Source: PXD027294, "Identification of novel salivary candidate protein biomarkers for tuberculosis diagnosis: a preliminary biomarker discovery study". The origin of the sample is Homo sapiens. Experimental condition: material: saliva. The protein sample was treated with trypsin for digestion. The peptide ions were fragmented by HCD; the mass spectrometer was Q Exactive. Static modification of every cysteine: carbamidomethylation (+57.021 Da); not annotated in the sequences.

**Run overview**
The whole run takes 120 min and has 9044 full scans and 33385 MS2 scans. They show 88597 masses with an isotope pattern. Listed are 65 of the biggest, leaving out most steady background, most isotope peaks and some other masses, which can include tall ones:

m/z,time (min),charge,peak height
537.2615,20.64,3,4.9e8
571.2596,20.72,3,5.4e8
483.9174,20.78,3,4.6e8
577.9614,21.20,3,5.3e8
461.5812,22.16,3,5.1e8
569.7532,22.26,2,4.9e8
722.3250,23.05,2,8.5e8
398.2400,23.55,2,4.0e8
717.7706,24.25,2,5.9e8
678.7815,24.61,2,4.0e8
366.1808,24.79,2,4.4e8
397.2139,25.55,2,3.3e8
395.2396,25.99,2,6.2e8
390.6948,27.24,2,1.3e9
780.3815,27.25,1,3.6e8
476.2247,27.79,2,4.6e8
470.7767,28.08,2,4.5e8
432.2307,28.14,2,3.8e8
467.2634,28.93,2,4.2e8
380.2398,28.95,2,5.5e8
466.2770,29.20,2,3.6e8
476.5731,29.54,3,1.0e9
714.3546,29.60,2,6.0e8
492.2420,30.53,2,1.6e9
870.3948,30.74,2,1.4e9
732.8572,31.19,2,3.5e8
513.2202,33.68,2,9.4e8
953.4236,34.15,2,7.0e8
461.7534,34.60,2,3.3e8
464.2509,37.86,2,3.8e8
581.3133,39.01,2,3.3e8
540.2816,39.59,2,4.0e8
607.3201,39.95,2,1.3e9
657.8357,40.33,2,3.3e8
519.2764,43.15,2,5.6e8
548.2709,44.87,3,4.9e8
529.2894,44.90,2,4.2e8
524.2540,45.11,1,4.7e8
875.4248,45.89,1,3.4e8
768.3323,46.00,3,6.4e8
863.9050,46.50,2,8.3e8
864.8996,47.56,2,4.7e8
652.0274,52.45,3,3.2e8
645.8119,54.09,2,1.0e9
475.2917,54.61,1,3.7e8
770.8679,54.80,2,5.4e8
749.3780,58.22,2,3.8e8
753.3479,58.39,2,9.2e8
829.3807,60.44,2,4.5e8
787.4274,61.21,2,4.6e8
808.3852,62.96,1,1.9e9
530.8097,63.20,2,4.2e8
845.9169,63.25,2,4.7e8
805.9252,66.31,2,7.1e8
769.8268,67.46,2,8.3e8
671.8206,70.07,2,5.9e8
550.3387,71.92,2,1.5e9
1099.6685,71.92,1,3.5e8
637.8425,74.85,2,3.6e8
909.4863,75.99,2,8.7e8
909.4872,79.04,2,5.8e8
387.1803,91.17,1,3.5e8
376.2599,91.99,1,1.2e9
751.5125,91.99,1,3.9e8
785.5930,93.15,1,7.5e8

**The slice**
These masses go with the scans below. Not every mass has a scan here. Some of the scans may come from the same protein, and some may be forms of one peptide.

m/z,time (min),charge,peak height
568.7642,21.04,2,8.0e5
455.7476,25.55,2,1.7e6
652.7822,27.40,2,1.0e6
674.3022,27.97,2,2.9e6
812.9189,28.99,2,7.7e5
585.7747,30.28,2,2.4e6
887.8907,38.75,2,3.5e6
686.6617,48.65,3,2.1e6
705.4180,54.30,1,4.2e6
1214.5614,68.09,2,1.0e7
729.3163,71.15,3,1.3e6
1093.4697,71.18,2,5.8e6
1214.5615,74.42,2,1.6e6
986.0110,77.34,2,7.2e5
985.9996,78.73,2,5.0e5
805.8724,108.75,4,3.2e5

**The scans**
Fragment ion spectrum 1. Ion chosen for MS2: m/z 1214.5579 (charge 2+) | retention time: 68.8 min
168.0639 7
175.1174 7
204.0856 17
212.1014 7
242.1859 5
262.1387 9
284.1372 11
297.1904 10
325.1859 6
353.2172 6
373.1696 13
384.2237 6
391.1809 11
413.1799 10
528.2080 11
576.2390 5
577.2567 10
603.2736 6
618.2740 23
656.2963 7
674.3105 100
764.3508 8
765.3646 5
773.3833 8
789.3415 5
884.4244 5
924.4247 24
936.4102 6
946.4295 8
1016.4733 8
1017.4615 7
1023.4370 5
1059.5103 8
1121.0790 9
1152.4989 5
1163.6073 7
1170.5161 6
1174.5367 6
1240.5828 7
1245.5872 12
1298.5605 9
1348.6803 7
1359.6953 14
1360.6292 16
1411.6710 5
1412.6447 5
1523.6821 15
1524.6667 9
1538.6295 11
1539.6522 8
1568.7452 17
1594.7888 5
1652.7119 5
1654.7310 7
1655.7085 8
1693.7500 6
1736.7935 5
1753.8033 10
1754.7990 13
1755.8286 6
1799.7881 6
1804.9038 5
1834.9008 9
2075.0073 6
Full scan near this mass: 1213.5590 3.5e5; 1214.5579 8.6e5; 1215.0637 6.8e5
Fragment annotation:
262.1387 y2+ +DK
391.1809 y3+ +E
577.2567 y4+ +W
674.3105 y5+ +P
773.3833 y6+ +V
1017.4615 y8+ +N[Deamidated]E
1652.7119 y13+
1799.7881 y14+ +F
242.1859 b2+ +LK
936.4102 b7+
1023.4370 b8+ +S
1170.5161 b9+ +F
1298.5605 b10+ +Q
1411.6710 b11+ +I
1655.7085 b13+ +N[Deamidated]E
1754.7990 b14+ +V
373.1696 y3-H2O+
656.2963 y5-H2O+
884.4244 y7-H2O+
1240.5828 y10-H2O+
353.2172 b3-H2O+
1152.4989 b9-H2O+
1736.7935 b14-H2O+
284.1372 int. PW
413.1799 int. PWE
528.2080 int. PWED
Likeliest peptide: LKEEEFCSFQIN[Deamidated]EVPWEDK
Assignment confidence: fair
Close rivals: LKEEEFCSFQINEVPWEDK picked at isotope +1 - speculative; LKEEEFCSFQ[Deamidated]INEVPWEDK - speculative

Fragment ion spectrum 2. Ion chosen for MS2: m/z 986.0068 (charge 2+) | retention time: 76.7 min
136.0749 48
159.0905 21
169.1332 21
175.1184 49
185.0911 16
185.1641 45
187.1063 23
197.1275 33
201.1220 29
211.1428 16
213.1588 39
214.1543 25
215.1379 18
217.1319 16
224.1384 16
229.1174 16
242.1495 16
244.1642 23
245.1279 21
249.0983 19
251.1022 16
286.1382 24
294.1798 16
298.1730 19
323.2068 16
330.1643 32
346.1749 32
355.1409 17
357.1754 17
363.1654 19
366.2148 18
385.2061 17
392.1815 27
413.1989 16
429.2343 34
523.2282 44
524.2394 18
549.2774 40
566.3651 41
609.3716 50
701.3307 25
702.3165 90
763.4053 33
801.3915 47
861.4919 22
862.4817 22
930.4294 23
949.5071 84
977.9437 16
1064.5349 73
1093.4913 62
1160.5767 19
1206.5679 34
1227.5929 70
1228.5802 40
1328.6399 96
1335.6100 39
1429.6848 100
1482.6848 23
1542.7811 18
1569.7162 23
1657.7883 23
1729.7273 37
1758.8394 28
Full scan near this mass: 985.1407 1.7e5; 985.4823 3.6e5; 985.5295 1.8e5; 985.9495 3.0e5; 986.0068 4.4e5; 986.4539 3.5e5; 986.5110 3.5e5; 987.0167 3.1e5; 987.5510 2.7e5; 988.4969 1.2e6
Fragment annotation:
175.1184 y1+ +R
549.2774 y4+ +SWT
763.4053 y6+ +TI
862.4817 y7+ +V
949.5071 y8+ +S
1064.5349 y9+ +D
1227.5929 y10+ +Y
1328.6399 y11+ +T
1429.6848 y12+ +T
1542.7811 y13+ +L
1657.7883 y14+ +D
1758.8394 y15+ +T
213.1588 b2+ +LV
429.2343 b4+ +TD
185.1641 a2+
330.1643 int. TDL
136.0749 Y immonium
159.0905 W immonium
Likeliest peptide: LVTDLTTYDSVTISWTR
Assignment confidence: firm

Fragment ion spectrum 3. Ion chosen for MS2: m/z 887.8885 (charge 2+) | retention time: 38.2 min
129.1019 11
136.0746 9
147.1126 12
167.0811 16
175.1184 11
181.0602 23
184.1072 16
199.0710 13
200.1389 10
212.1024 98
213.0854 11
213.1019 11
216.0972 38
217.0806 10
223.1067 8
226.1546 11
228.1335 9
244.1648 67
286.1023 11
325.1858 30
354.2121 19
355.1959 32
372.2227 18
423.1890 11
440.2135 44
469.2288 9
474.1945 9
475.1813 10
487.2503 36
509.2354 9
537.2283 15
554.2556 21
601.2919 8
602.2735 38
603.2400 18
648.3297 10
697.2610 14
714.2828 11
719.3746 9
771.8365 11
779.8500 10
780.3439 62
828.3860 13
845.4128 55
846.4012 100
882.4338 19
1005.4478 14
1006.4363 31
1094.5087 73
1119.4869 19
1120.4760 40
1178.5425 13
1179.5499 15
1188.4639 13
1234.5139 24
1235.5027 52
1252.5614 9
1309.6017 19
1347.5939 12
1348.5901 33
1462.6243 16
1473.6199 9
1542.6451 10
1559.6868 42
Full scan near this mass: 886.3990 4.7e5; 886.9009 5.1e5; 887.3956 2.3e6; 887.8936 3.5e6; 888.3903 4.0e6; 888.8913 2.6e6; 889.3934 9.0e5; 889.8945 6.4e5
Fragment annotation:
147.1126 y1+ +K
244.1648 y2+ +P
372.2227 y3+ +Q
487.2503 y4+ +D
601.2919 y5+ +N
845.4128 y7+ +PF
1005.4478 y8+ +C
1120.4760 y9+ +N[Deamidated]
1235.5027 y10+ +D
1348.5901 y11+ +L
1462.6243 y12+ +N
1559.6868 y13+ +P
780.3439 y13++
216.0972 b2+ +SQ
129.1019 y1-H2O+
226.1546 y2-H2O+
354.2121 y3-H2O+
355.1959 y3-NH3+
828.3860 y7-NH3+
1542.6451 y13-NH3+
771.8365 y13-NH3++
199.0710 b2-NH3+
325.1858 int. PNL
440.2135 int. PNLD
474.1945 int. PFND
Likeliest peptide: SQPNLDN[Deamidated]CPFNDQPK
Assignment confidence: tentative
Close rivals: SQPNLDNCPFN[Deamidated]DQPK - speculative; SQPN[Deamidated]LDNCPFNDQPK - speculative
Too few site-determining ions to place the modification firmly.

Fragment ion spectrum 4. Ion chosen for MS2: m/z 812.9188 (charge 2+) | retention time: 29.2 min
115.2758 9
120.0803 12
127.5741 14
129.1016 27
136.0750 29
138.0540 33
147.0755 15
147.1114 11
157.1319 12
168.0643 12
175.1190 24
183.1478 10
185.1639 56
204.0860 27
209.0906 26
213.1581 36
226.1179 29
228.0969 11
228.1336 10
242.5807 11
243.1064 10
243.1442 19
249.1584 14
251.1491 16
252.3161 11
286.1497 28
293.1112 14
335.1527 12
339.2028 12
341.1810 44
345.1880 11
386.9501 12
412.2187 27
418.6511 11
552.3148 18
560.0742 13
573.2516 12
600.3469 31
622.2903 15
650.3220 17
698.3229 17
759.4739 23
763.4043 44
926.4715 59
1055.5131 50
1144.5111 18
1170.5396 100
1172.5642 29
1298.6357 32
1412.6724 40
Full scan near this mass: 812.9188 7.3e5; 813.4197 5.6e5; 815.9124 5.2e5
Fragment annotation:
147.0755 y1+ +Q
600.3469 y5+
763.4043 y6+ +Y
926.4715 y7+ +Y
1055.5131 y8+ +E
1170.5396 y9+ +D
1298.6357 y10+ +K
1412.6724 y11+ +N
213.1581 b2+ +VI
339.2028 y3-H2O+
698.3229 y11-NH3++
552.3148 b5-H2O+
341.1810 b6-H2O++
185.1639 a2+
228.1336 int. IN
243.1442 int. NK
293.1112 int. EY
136.0750 Y immonium
Likeliest peptide: VINKDEYYSRPLQ
Assignment confidence: firm

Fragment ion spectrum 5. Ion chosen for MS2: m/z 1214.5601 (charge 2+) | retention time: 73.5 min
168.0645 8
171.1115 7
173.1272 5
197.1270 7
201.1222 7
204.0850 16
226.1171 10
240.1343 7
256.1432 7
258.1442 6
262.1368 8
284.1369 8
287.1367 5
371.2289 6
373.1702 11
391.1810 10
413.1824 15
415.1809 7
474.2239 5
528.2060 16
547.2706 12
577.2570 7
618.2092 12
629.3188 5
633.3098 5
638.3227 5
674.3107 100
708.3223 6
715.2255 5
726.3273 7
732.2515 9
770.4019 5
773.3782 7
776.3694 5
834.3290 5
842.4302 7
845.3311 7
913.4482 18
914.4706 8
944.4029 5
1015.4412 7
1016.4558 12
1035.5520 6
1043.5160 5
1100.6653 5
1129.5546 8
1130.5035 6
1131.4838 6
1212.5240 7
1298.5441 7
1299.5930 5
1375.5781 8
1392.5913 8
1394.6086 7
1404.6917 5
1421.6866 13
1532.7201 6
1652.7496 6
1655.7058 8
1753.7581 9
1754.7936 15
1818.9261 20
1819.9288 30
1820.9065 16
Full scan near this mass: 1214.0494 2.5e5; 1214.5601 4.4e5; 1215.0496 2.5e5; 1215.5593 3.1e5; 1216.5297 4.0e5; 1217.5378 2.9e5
Fragment annotation:
262.1368 y2+ +DK
391.1810 y3+ +E
577.2570 y4+ +W
674.3107 y5+ +P
773.3782 y6+ +V
1016.4558 y8+ +NE
1129.5546 y9+ +I
1404.6917 y11+ +FQ
371.2289 b3+ +LKE
629.3188 b5+ +EE
776.3694 b6+ +F
1298.5441 b10+
373.1702 y3-H2O+
1394.6086 b11-NH3+
413.1824 int. PWE
528.2060 int. PWED
Likeliest peptide: LKEEEFCSFQINEVPWEDK picked at isotope +1
Assignment confidence: tentative
Close rivals: LKEEEFCSFQ[Deamidated]INEVPWEDK - speculative
Either deamidation, or the instrument picked a heavier isotope.

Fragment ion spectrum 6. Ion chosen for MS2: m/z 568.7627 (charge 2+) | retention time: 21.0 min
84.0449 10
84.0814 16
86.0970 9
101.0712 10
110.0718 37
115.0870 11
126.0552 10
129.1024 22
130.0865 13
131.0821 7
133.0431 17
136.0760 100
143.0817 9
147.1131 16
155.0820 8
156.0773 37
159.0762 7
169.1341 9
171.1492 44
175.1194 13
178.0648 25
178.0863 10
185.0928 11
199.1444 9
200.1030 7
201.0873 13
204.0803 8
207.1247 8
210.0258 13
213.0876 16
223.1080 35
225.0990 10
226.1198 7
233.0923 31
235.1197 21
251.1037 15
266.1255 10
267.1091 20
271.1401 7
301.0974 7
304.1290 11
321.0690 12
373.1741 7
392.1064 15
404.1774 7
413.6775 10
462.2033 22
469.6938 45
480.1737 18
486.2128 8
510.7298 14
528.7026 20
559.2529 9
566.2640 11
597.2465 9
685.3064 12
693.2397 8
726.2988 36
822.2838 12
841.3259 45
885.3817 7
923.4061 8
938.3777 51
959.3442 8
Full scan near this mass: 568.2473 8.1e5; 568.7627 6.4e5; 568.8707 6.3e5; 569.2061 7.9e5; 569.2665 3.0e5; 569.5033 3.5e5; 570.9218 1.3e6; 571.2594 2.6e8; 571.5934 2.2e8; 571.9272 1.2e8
Fragment annotation:
175.1194 y1+ +R
566.2640 y4+ +NNY
726.2988 y5+ +C
841.3259 y6+ +D
938.3777 y7+ +P
469.6938 y7++
199.1444 b2+ +VV
171.1492 a2+
133.0431 C(cam) immonium
136.0760 Y immonium
Likeliest peptide: VVPDCNNYR
Assignment confidence: firm

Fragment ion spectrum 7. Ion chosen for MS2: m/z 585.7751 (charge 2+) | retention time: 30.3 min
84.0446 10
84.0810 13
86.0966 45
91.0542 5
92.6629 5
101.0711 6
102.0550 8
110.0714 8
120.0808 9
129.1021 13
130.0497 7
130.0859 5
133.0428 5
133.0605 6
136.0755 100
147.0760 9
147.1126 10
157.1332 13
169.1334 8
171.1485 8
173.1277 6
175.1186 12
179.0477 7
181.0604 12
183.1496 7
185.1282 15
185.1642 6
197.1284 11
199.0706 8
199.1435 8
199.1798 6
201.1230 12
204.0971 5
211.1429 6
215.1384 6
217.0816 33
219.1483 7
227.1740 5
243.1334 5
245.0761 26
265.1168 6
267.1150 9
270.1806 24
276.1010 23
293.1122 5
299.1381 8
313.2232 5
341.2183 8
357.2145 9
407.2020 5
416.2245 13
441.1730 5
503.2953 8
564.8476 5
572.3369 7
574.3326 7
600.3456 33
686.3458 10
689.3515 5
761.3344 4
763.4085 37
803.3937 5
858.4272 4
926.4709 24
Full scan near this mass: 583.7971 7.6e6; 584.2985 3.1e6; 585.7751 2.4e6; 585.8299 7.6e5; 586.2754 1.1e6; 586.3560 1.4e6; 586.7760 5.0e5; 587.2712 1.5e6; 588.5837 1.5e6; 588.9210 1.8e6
Against scan 4, the neutral mass is about 454.29 Da lighter. Recurring here: scan 4's y1+, y5+, y6+ and y7+.
Fragment annotation:
147.0760 y1+ +Q
357.2145 y3+ +PL
600.3456 y5+ +SR
763.4085 y6+ +Y
926.4709 y7+ +Y
245.0761 b2+ +DE
130.0497 y1-NH3+
243.1334 y2-NH3+
217.0816 a2+
183.1496 int. PL-CO
211.1429 int. PL
265.1168 int. EY-CO
293.1122 int. EY
407.2020 int. YSR
84.0446 E-H2O immonium
86.0966 L/I immonium
101.0711 Q immonium
102.0550 E immonium
136.0755 Y immonium
Likeliest peptide: DEYYSRPLQ
Assignment confidence: firm

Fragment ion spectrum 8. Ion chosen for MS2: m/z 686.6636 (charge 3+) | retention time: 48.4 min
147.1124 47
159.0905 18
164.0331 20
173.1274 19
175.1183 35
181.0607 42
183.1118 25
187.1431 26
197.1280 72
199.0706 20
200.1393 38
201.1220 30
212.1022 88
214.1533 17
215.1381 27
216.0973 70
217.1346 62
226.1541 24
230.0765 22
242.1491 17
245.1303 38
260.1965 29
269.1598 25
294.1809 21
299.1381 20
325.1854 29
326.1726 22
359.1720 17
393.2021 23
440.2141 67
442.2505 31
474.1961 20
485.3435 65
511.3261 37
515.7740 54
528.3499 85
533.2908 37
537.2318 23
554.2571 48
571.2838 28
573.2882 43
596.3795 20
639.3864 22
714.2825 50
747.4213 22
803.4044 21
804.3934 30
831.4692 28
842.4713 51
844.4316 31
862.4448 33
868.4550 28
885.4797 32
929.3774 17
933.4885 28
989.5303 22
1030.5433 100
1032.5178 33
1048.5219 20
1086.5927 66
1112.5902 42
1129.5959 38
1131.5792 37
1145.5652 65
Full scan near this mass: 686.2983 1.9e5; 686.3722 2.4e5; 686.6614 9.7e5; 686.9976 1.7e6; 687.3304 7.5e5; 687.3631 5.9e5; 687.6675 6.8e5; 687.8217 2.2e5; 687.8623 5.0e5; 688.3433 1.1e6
Fragment annotation:
147.1124 y1+ +K
260.1965 y2+ +L
528.3499 y4+ +PK[Carbamyl]
885.4797 y7+ +NDQ
1129.5959 y9+ +PF
216.0973 b2+ +SQ
929.3774 b8+
511.3261 y4-NH3+
639.3864 y5-NH3+
868.4550 y7-NH3+
199.0706 b2-NH3+
325.1854 int. PNL
359.1720 int. PFN
440.2141 int. PNLD
474.1961 int. PFND
554.2571 int. PNLDN
714.2825 int. PNLDNC
Likeliest peptide: SQPNLDNCPFNDQPK[Carbamyl]LK
Assignment confidence: tentative

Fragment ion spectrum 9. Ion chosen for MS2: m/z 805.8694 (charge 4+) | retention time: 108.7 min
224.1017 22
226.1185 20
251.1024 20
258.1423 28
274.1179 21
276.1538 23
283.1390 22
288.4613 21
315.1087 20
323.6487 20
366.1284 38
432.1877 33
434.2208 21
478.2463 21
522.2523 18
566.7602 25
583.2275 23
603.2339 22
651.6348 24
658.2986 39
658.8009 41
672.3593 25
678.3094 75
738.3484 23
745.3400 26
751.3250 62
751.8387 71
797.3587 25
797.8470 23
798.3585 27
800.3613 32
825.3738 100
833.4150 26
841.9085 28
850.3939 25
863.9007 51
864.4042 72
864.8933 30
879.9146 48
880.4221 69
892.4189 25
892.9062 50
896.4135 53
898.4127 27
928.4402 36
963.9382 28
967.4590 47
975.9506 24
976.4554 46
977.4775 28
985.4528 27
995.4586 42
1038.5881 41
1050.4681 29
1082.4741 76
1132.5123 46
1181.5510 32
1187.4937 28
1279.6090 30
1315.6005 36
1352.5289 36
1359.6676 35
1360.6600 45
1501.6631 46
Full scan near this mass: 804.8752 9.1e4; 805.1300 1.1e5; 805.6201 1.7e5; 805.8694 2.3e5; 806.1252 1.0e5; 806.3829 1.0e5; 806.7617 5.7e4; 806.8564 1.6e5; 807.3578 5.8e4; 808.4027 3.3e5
Fragment annotation:
276.1538 y2+ +EK
678.3094 y5+ +SWE
825.3738 y6+ +F
896.4135 y7+ +A
967.4590 y8+ +A
1082.4741 y9+ +D
1181.5510 y10+ +V
583.2275 b5+
1050.4681 b9+
658.8009 b11++ +HQ[Deamidated]
751.8387 b12++ +W
800.3613 b13++ +P
864.4042 b14++ +Q
892.9062 b15++ +G
1315.6005 b24++
258.1423 y2-H2O+
738.3484 y14-H2O++
975.9506 b17-H2O++
283.1390 int. PQG
976.4554 b17-H2O++ isotope
Likeliest peptide: DGWHSWPIAHQ[Deamidated]WPQGPSAVDAAFSWEEK
Assignment confidence: tentative
Close rivals: DGWHSWPIAHQWPQGPSAVDAAFSWEEK picked at isotope +1 - speculative; DGWHSWPIAHQWPQ[Deamidated]GPSAVDAAFSWEEK - speculative

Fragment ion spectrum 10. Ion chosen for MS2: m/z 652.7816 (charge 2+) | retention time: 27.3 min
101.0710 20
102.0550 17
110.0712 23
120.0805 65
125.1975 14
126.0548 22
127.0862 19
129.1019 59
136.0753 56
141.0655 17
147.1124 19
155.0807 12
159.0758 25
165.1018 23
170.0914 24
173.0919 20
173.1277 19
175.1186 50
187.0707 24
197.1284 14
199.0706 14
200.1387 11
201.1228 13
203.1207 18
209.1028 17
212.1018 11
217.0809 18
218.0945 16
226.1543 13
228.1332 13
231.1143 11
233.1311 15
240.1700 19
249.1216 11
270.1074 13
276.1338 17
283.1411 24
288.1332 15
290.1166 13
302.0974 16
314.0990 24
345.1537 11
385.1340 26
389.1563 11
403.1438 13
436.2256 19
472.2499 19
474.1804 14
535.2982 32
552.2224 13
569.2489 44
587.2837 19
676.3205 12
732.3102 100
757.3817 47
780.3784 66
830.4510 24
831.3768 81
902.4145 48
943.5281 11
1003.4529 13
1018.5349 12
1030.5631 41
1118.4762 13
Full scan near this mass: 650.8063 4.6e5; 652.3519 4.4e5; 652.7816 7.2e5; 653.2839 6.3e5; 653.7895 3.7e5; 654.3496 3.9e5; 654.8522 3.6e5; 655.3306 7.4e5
Fragment annotation:
175.1186 y1+ +R
569.2489 y4+ +YCA
732.3102 y5+ +Y
831.3768 y6+ +V
902.4145 y7+ +A
1003.4529 y8+ +T
302.0974 b3+ +AE[Carboxy]G
403.1438 b4+ +T
474.1804 b5+ +A
389.1563 y3-NH3+
552.2224 y4-NH3+
385.1340 b4-H2O+
217.0809 a2+
136.0753 Y immonium
Likeliest peptide: AE[Carboxy]GTAVYYCAR
Assignment confidence: good

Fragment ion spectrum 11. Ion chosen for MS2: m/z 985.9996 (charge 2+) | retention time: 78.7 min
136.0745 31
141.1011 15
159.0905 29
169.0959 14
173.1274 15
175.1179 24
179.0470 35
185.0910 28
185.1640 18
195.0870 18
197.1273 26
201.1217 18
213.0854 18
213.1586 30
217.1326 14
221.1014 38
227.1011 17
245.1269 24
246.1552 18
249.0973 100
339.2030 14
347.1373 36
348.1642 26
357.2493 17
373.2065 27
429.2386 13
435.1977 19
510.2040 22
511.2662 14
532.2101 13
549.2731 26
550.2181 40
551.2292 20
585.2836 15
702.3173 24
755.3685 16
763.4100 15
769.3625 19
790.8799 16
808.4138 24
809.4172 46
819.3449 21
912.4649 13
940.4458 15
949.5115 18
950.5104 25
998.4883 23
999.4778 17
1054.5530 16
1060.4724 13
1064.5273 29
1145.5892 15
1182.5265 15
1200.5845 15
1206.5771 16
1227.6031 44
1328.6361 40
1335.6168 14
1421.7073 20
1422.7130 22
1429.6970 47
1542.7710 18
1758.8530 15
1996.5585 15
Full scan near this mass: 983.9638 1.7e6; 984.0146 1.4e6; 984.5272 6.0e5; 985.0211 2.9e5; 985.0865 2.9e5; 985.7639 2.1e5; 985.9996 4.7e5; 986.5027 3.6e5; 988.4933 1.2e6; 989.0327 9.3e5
Same precursor as scan 2, but 2 min later. Recurring here: scan 2's y6+, y8+, y9+, y10+, y11+, y12+, y13+ and y15+.
Fragment annotation:
175.1179 y1+ +R
549.2731 y4+ +SWT
763.4100 y6+ +TI
949.5115 y8+ +SV
1064.5273 y9+ +D
1227.6031 y10+ +Y
1328.6361 y11+ +T
1429.6970 y12+ +T
1542.7710 y13+ +L
1758.8530 y15+ +TD
213.1586 b2+ +LV
429.2386 b4+ +TD
1422.7130 b13+
185.1640 a2+
136.0745 Y immonium
159.0905 W immonium
Likeliest peptide: LVTDLTTYDSVTISWTR
Assignment confidence: good

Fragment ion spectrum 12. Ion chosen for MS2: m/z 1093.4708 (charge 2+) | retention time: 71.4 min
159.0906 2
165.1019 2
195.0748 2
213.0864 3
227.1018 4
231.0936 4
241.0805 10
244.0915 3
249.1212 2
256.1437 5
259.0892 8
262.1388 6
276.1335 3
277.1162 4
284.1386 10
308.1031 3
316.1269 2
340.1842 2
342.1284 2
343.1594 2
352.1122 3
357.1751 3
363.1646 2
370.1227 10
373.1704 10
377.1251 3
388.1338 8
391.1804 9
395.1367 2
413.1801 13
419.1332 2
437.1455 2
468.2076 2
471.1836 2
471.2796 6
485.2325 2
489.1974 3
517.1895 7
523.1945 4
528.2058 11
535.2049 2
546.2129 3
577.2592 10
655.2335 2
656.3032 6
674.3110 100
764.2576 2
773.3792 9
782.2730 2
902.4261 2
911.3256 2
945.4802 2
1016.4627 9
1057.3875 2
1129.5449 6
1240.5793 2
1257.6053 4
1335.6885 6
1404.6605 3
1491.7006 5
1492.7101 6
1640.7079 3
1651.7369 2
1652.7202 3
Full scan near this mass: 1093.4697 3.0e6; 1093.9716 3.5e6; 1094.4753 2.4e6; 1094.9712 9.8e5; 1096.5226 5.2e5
Fragment annotation:
262.1388 y2+ +DK
391.1804 y3+ +E
577.2592 y4+ +W
674.3110 y5+ +P
773.3792 y6+ +V
902.4261 y7+ +E
1016.4627 y8+ +N
1129.5449 y9+ +I
1257.6053 y10+ +Q
1404.6605 y11+ +F
1491.7006 y12+ +S
1651.7369 y13+ +C
259.0892 b2+ +EE
388.1338 b3+ +E
535.2049 b4+ +F
1057.3875 b8+
373.1704 y3-H2O+
656.3032 y5-H2O+
1240.5793 y10-NH3+
241.0805 b2-H2O+
370.1227 b3-H2O+
517.1895 b4-H2O+
764.2576 b6-H2O+
911.3256 b7-H2O+
231.0936 a2+
244.0915 int. NE
249.1212 int. EF-CO
256.1437 int. PW-CO
276.1335 int. FQ
277.1162 int. EF
284.1386 int. PW
308.1031 int. FC
316.1269 int. WE
343.1594 int. NEV
357.1751 int. INE
363.1646 int. SFQ
377.1251 int. FCS-H2O
395.1367 int. FCS
413.1801 int. PWE
419.1332 int. EFC-H2O
437.1455 int. EFC
485.2325 int. QINE
523.1945 int. CSFQ
528.2058 int. PWED
159.0906 W immonium
1492.7101 y12+ isotope
Likeliest peptide: EEEFCSFQINEVPWEDK
Assignment confidence: firm

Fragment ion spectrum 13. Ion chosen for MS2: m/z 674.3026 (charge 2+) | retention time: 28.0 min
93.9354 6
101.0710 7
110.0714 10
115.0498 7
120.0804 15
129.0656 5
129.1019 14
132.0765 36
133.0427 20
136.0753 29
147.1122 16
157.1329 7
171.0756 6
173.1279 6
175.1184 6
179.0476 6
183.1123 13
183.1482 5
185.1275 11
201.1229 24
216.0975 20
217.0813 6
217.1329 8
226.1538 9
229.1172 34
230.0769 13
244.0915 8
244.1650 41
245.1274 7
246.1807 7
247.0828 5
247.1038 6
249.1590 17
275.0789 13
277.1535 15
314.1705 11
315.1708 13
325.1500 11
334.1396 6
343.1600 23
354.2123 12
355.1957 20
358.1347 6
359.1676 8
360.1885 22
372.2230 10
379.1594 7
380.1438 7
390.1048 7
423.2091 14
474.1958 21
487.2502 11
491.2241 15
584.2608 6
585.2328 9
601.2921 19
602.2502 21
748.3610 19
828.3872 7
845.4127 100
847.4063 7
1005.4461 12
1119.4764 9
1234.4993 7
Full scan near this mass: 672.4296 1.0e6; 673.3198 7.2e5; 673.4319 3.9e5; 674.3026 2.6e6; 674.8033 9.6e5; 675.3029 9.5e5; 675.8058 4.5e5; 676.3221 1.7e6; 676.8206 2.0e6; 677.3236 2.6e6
Fragment annotation:
147.1122 y1+ +K
244.1650 y2+ +P
372.2230 y3+ +Q
487.2502 y4+ +D
601.2921 y5+ +N
748.3610 y6+ +F
845.4127 y7+ +P
423.2091 y7++
1005.4461 y8+ +C
1119.4764 y9+ +N
229.1172 b2+ +LD
343.1600 b3+ +N
129.1019 y1-H2O+
226.1538 y2-H2O+
354.2123 y3-H2O+
355.1957 y3-NH3+
584.2608 y5-NH3+
828.3872 y7-NH3+
325.1500 b3-H2O+
201.1229 a2+
216.0975 int. DQ-CO
217.1329 int. PF-CO
230.0769 int. DN
244.0915 int. DQ
245.1274 int. PF
247.0828 int. NC-CO
275.0789 int. NC
358.1347 int. NDQ
359.1676 int. PFN
390.1048 int. DNC
474.1958 int. PFND
101.0710 Q immonium
120.0804 F immonium
133.0427 C(cam) immonium
Likeliest peptide: LDNCPFNDQPK
Assignment confidence: firm

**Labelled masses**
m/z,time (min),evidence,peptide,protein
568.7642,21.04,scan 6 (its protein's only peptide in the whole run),VVPDCNNYR,PEBP4 (rests on one peptide)
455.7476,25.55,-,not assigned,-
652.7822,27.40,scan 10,AE[Carboxy]GTAVYYCAR,IGHV3-38
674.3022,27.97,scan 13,LDNCPFNDQPK,CST5
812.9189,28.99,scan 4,VINKDEYYSRPLQ,CST5
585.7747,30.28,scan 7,DEYYSRPLQ,CST5
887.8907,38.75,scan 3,SQPNLDN[Deamidated]CPFNDQPK (site uncertain),CST5
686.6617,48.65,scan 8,SQPNLDNCPFNDQPK[Carbamyl]LK (only a guess),"CST5, if the peptide is right"
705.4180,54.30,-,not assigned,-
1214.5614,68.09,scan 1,LKEEEFCSFQIN[Deamidated]EVPWEDK (modification uncertain),CST5
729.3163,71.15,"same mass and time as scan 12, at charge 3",EEEFCSFQINEVPWEDK,CST5
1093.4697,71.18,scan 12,EEEFCSFQINEVPWEDK,CST5
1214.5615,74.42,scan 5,LKEEEFCSFQINEVPWEDK picked at isotope +1 (uncertain),CST5
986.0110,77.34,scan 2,LVTDLTTYDSVTISWTR,IGHM (or a close relative)
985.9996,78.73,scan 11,LVTDLTTYDSVTISWTR,IGHM (or a close relative)
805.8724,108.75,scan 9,DGWHSWPIAHQ[Deamidated]WPQGPSAVDAAFSWEEK (only a guess),"HPX, if the peptide is right"

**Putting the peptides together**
- Scans 1, 3, 4, 5, 7, 12 and 13: 6 peptides of Cystatin-D (CST5, P28325). These scans cover residues 58-70 and 98-131 of its 142 residues. Scan 8 may belong here too.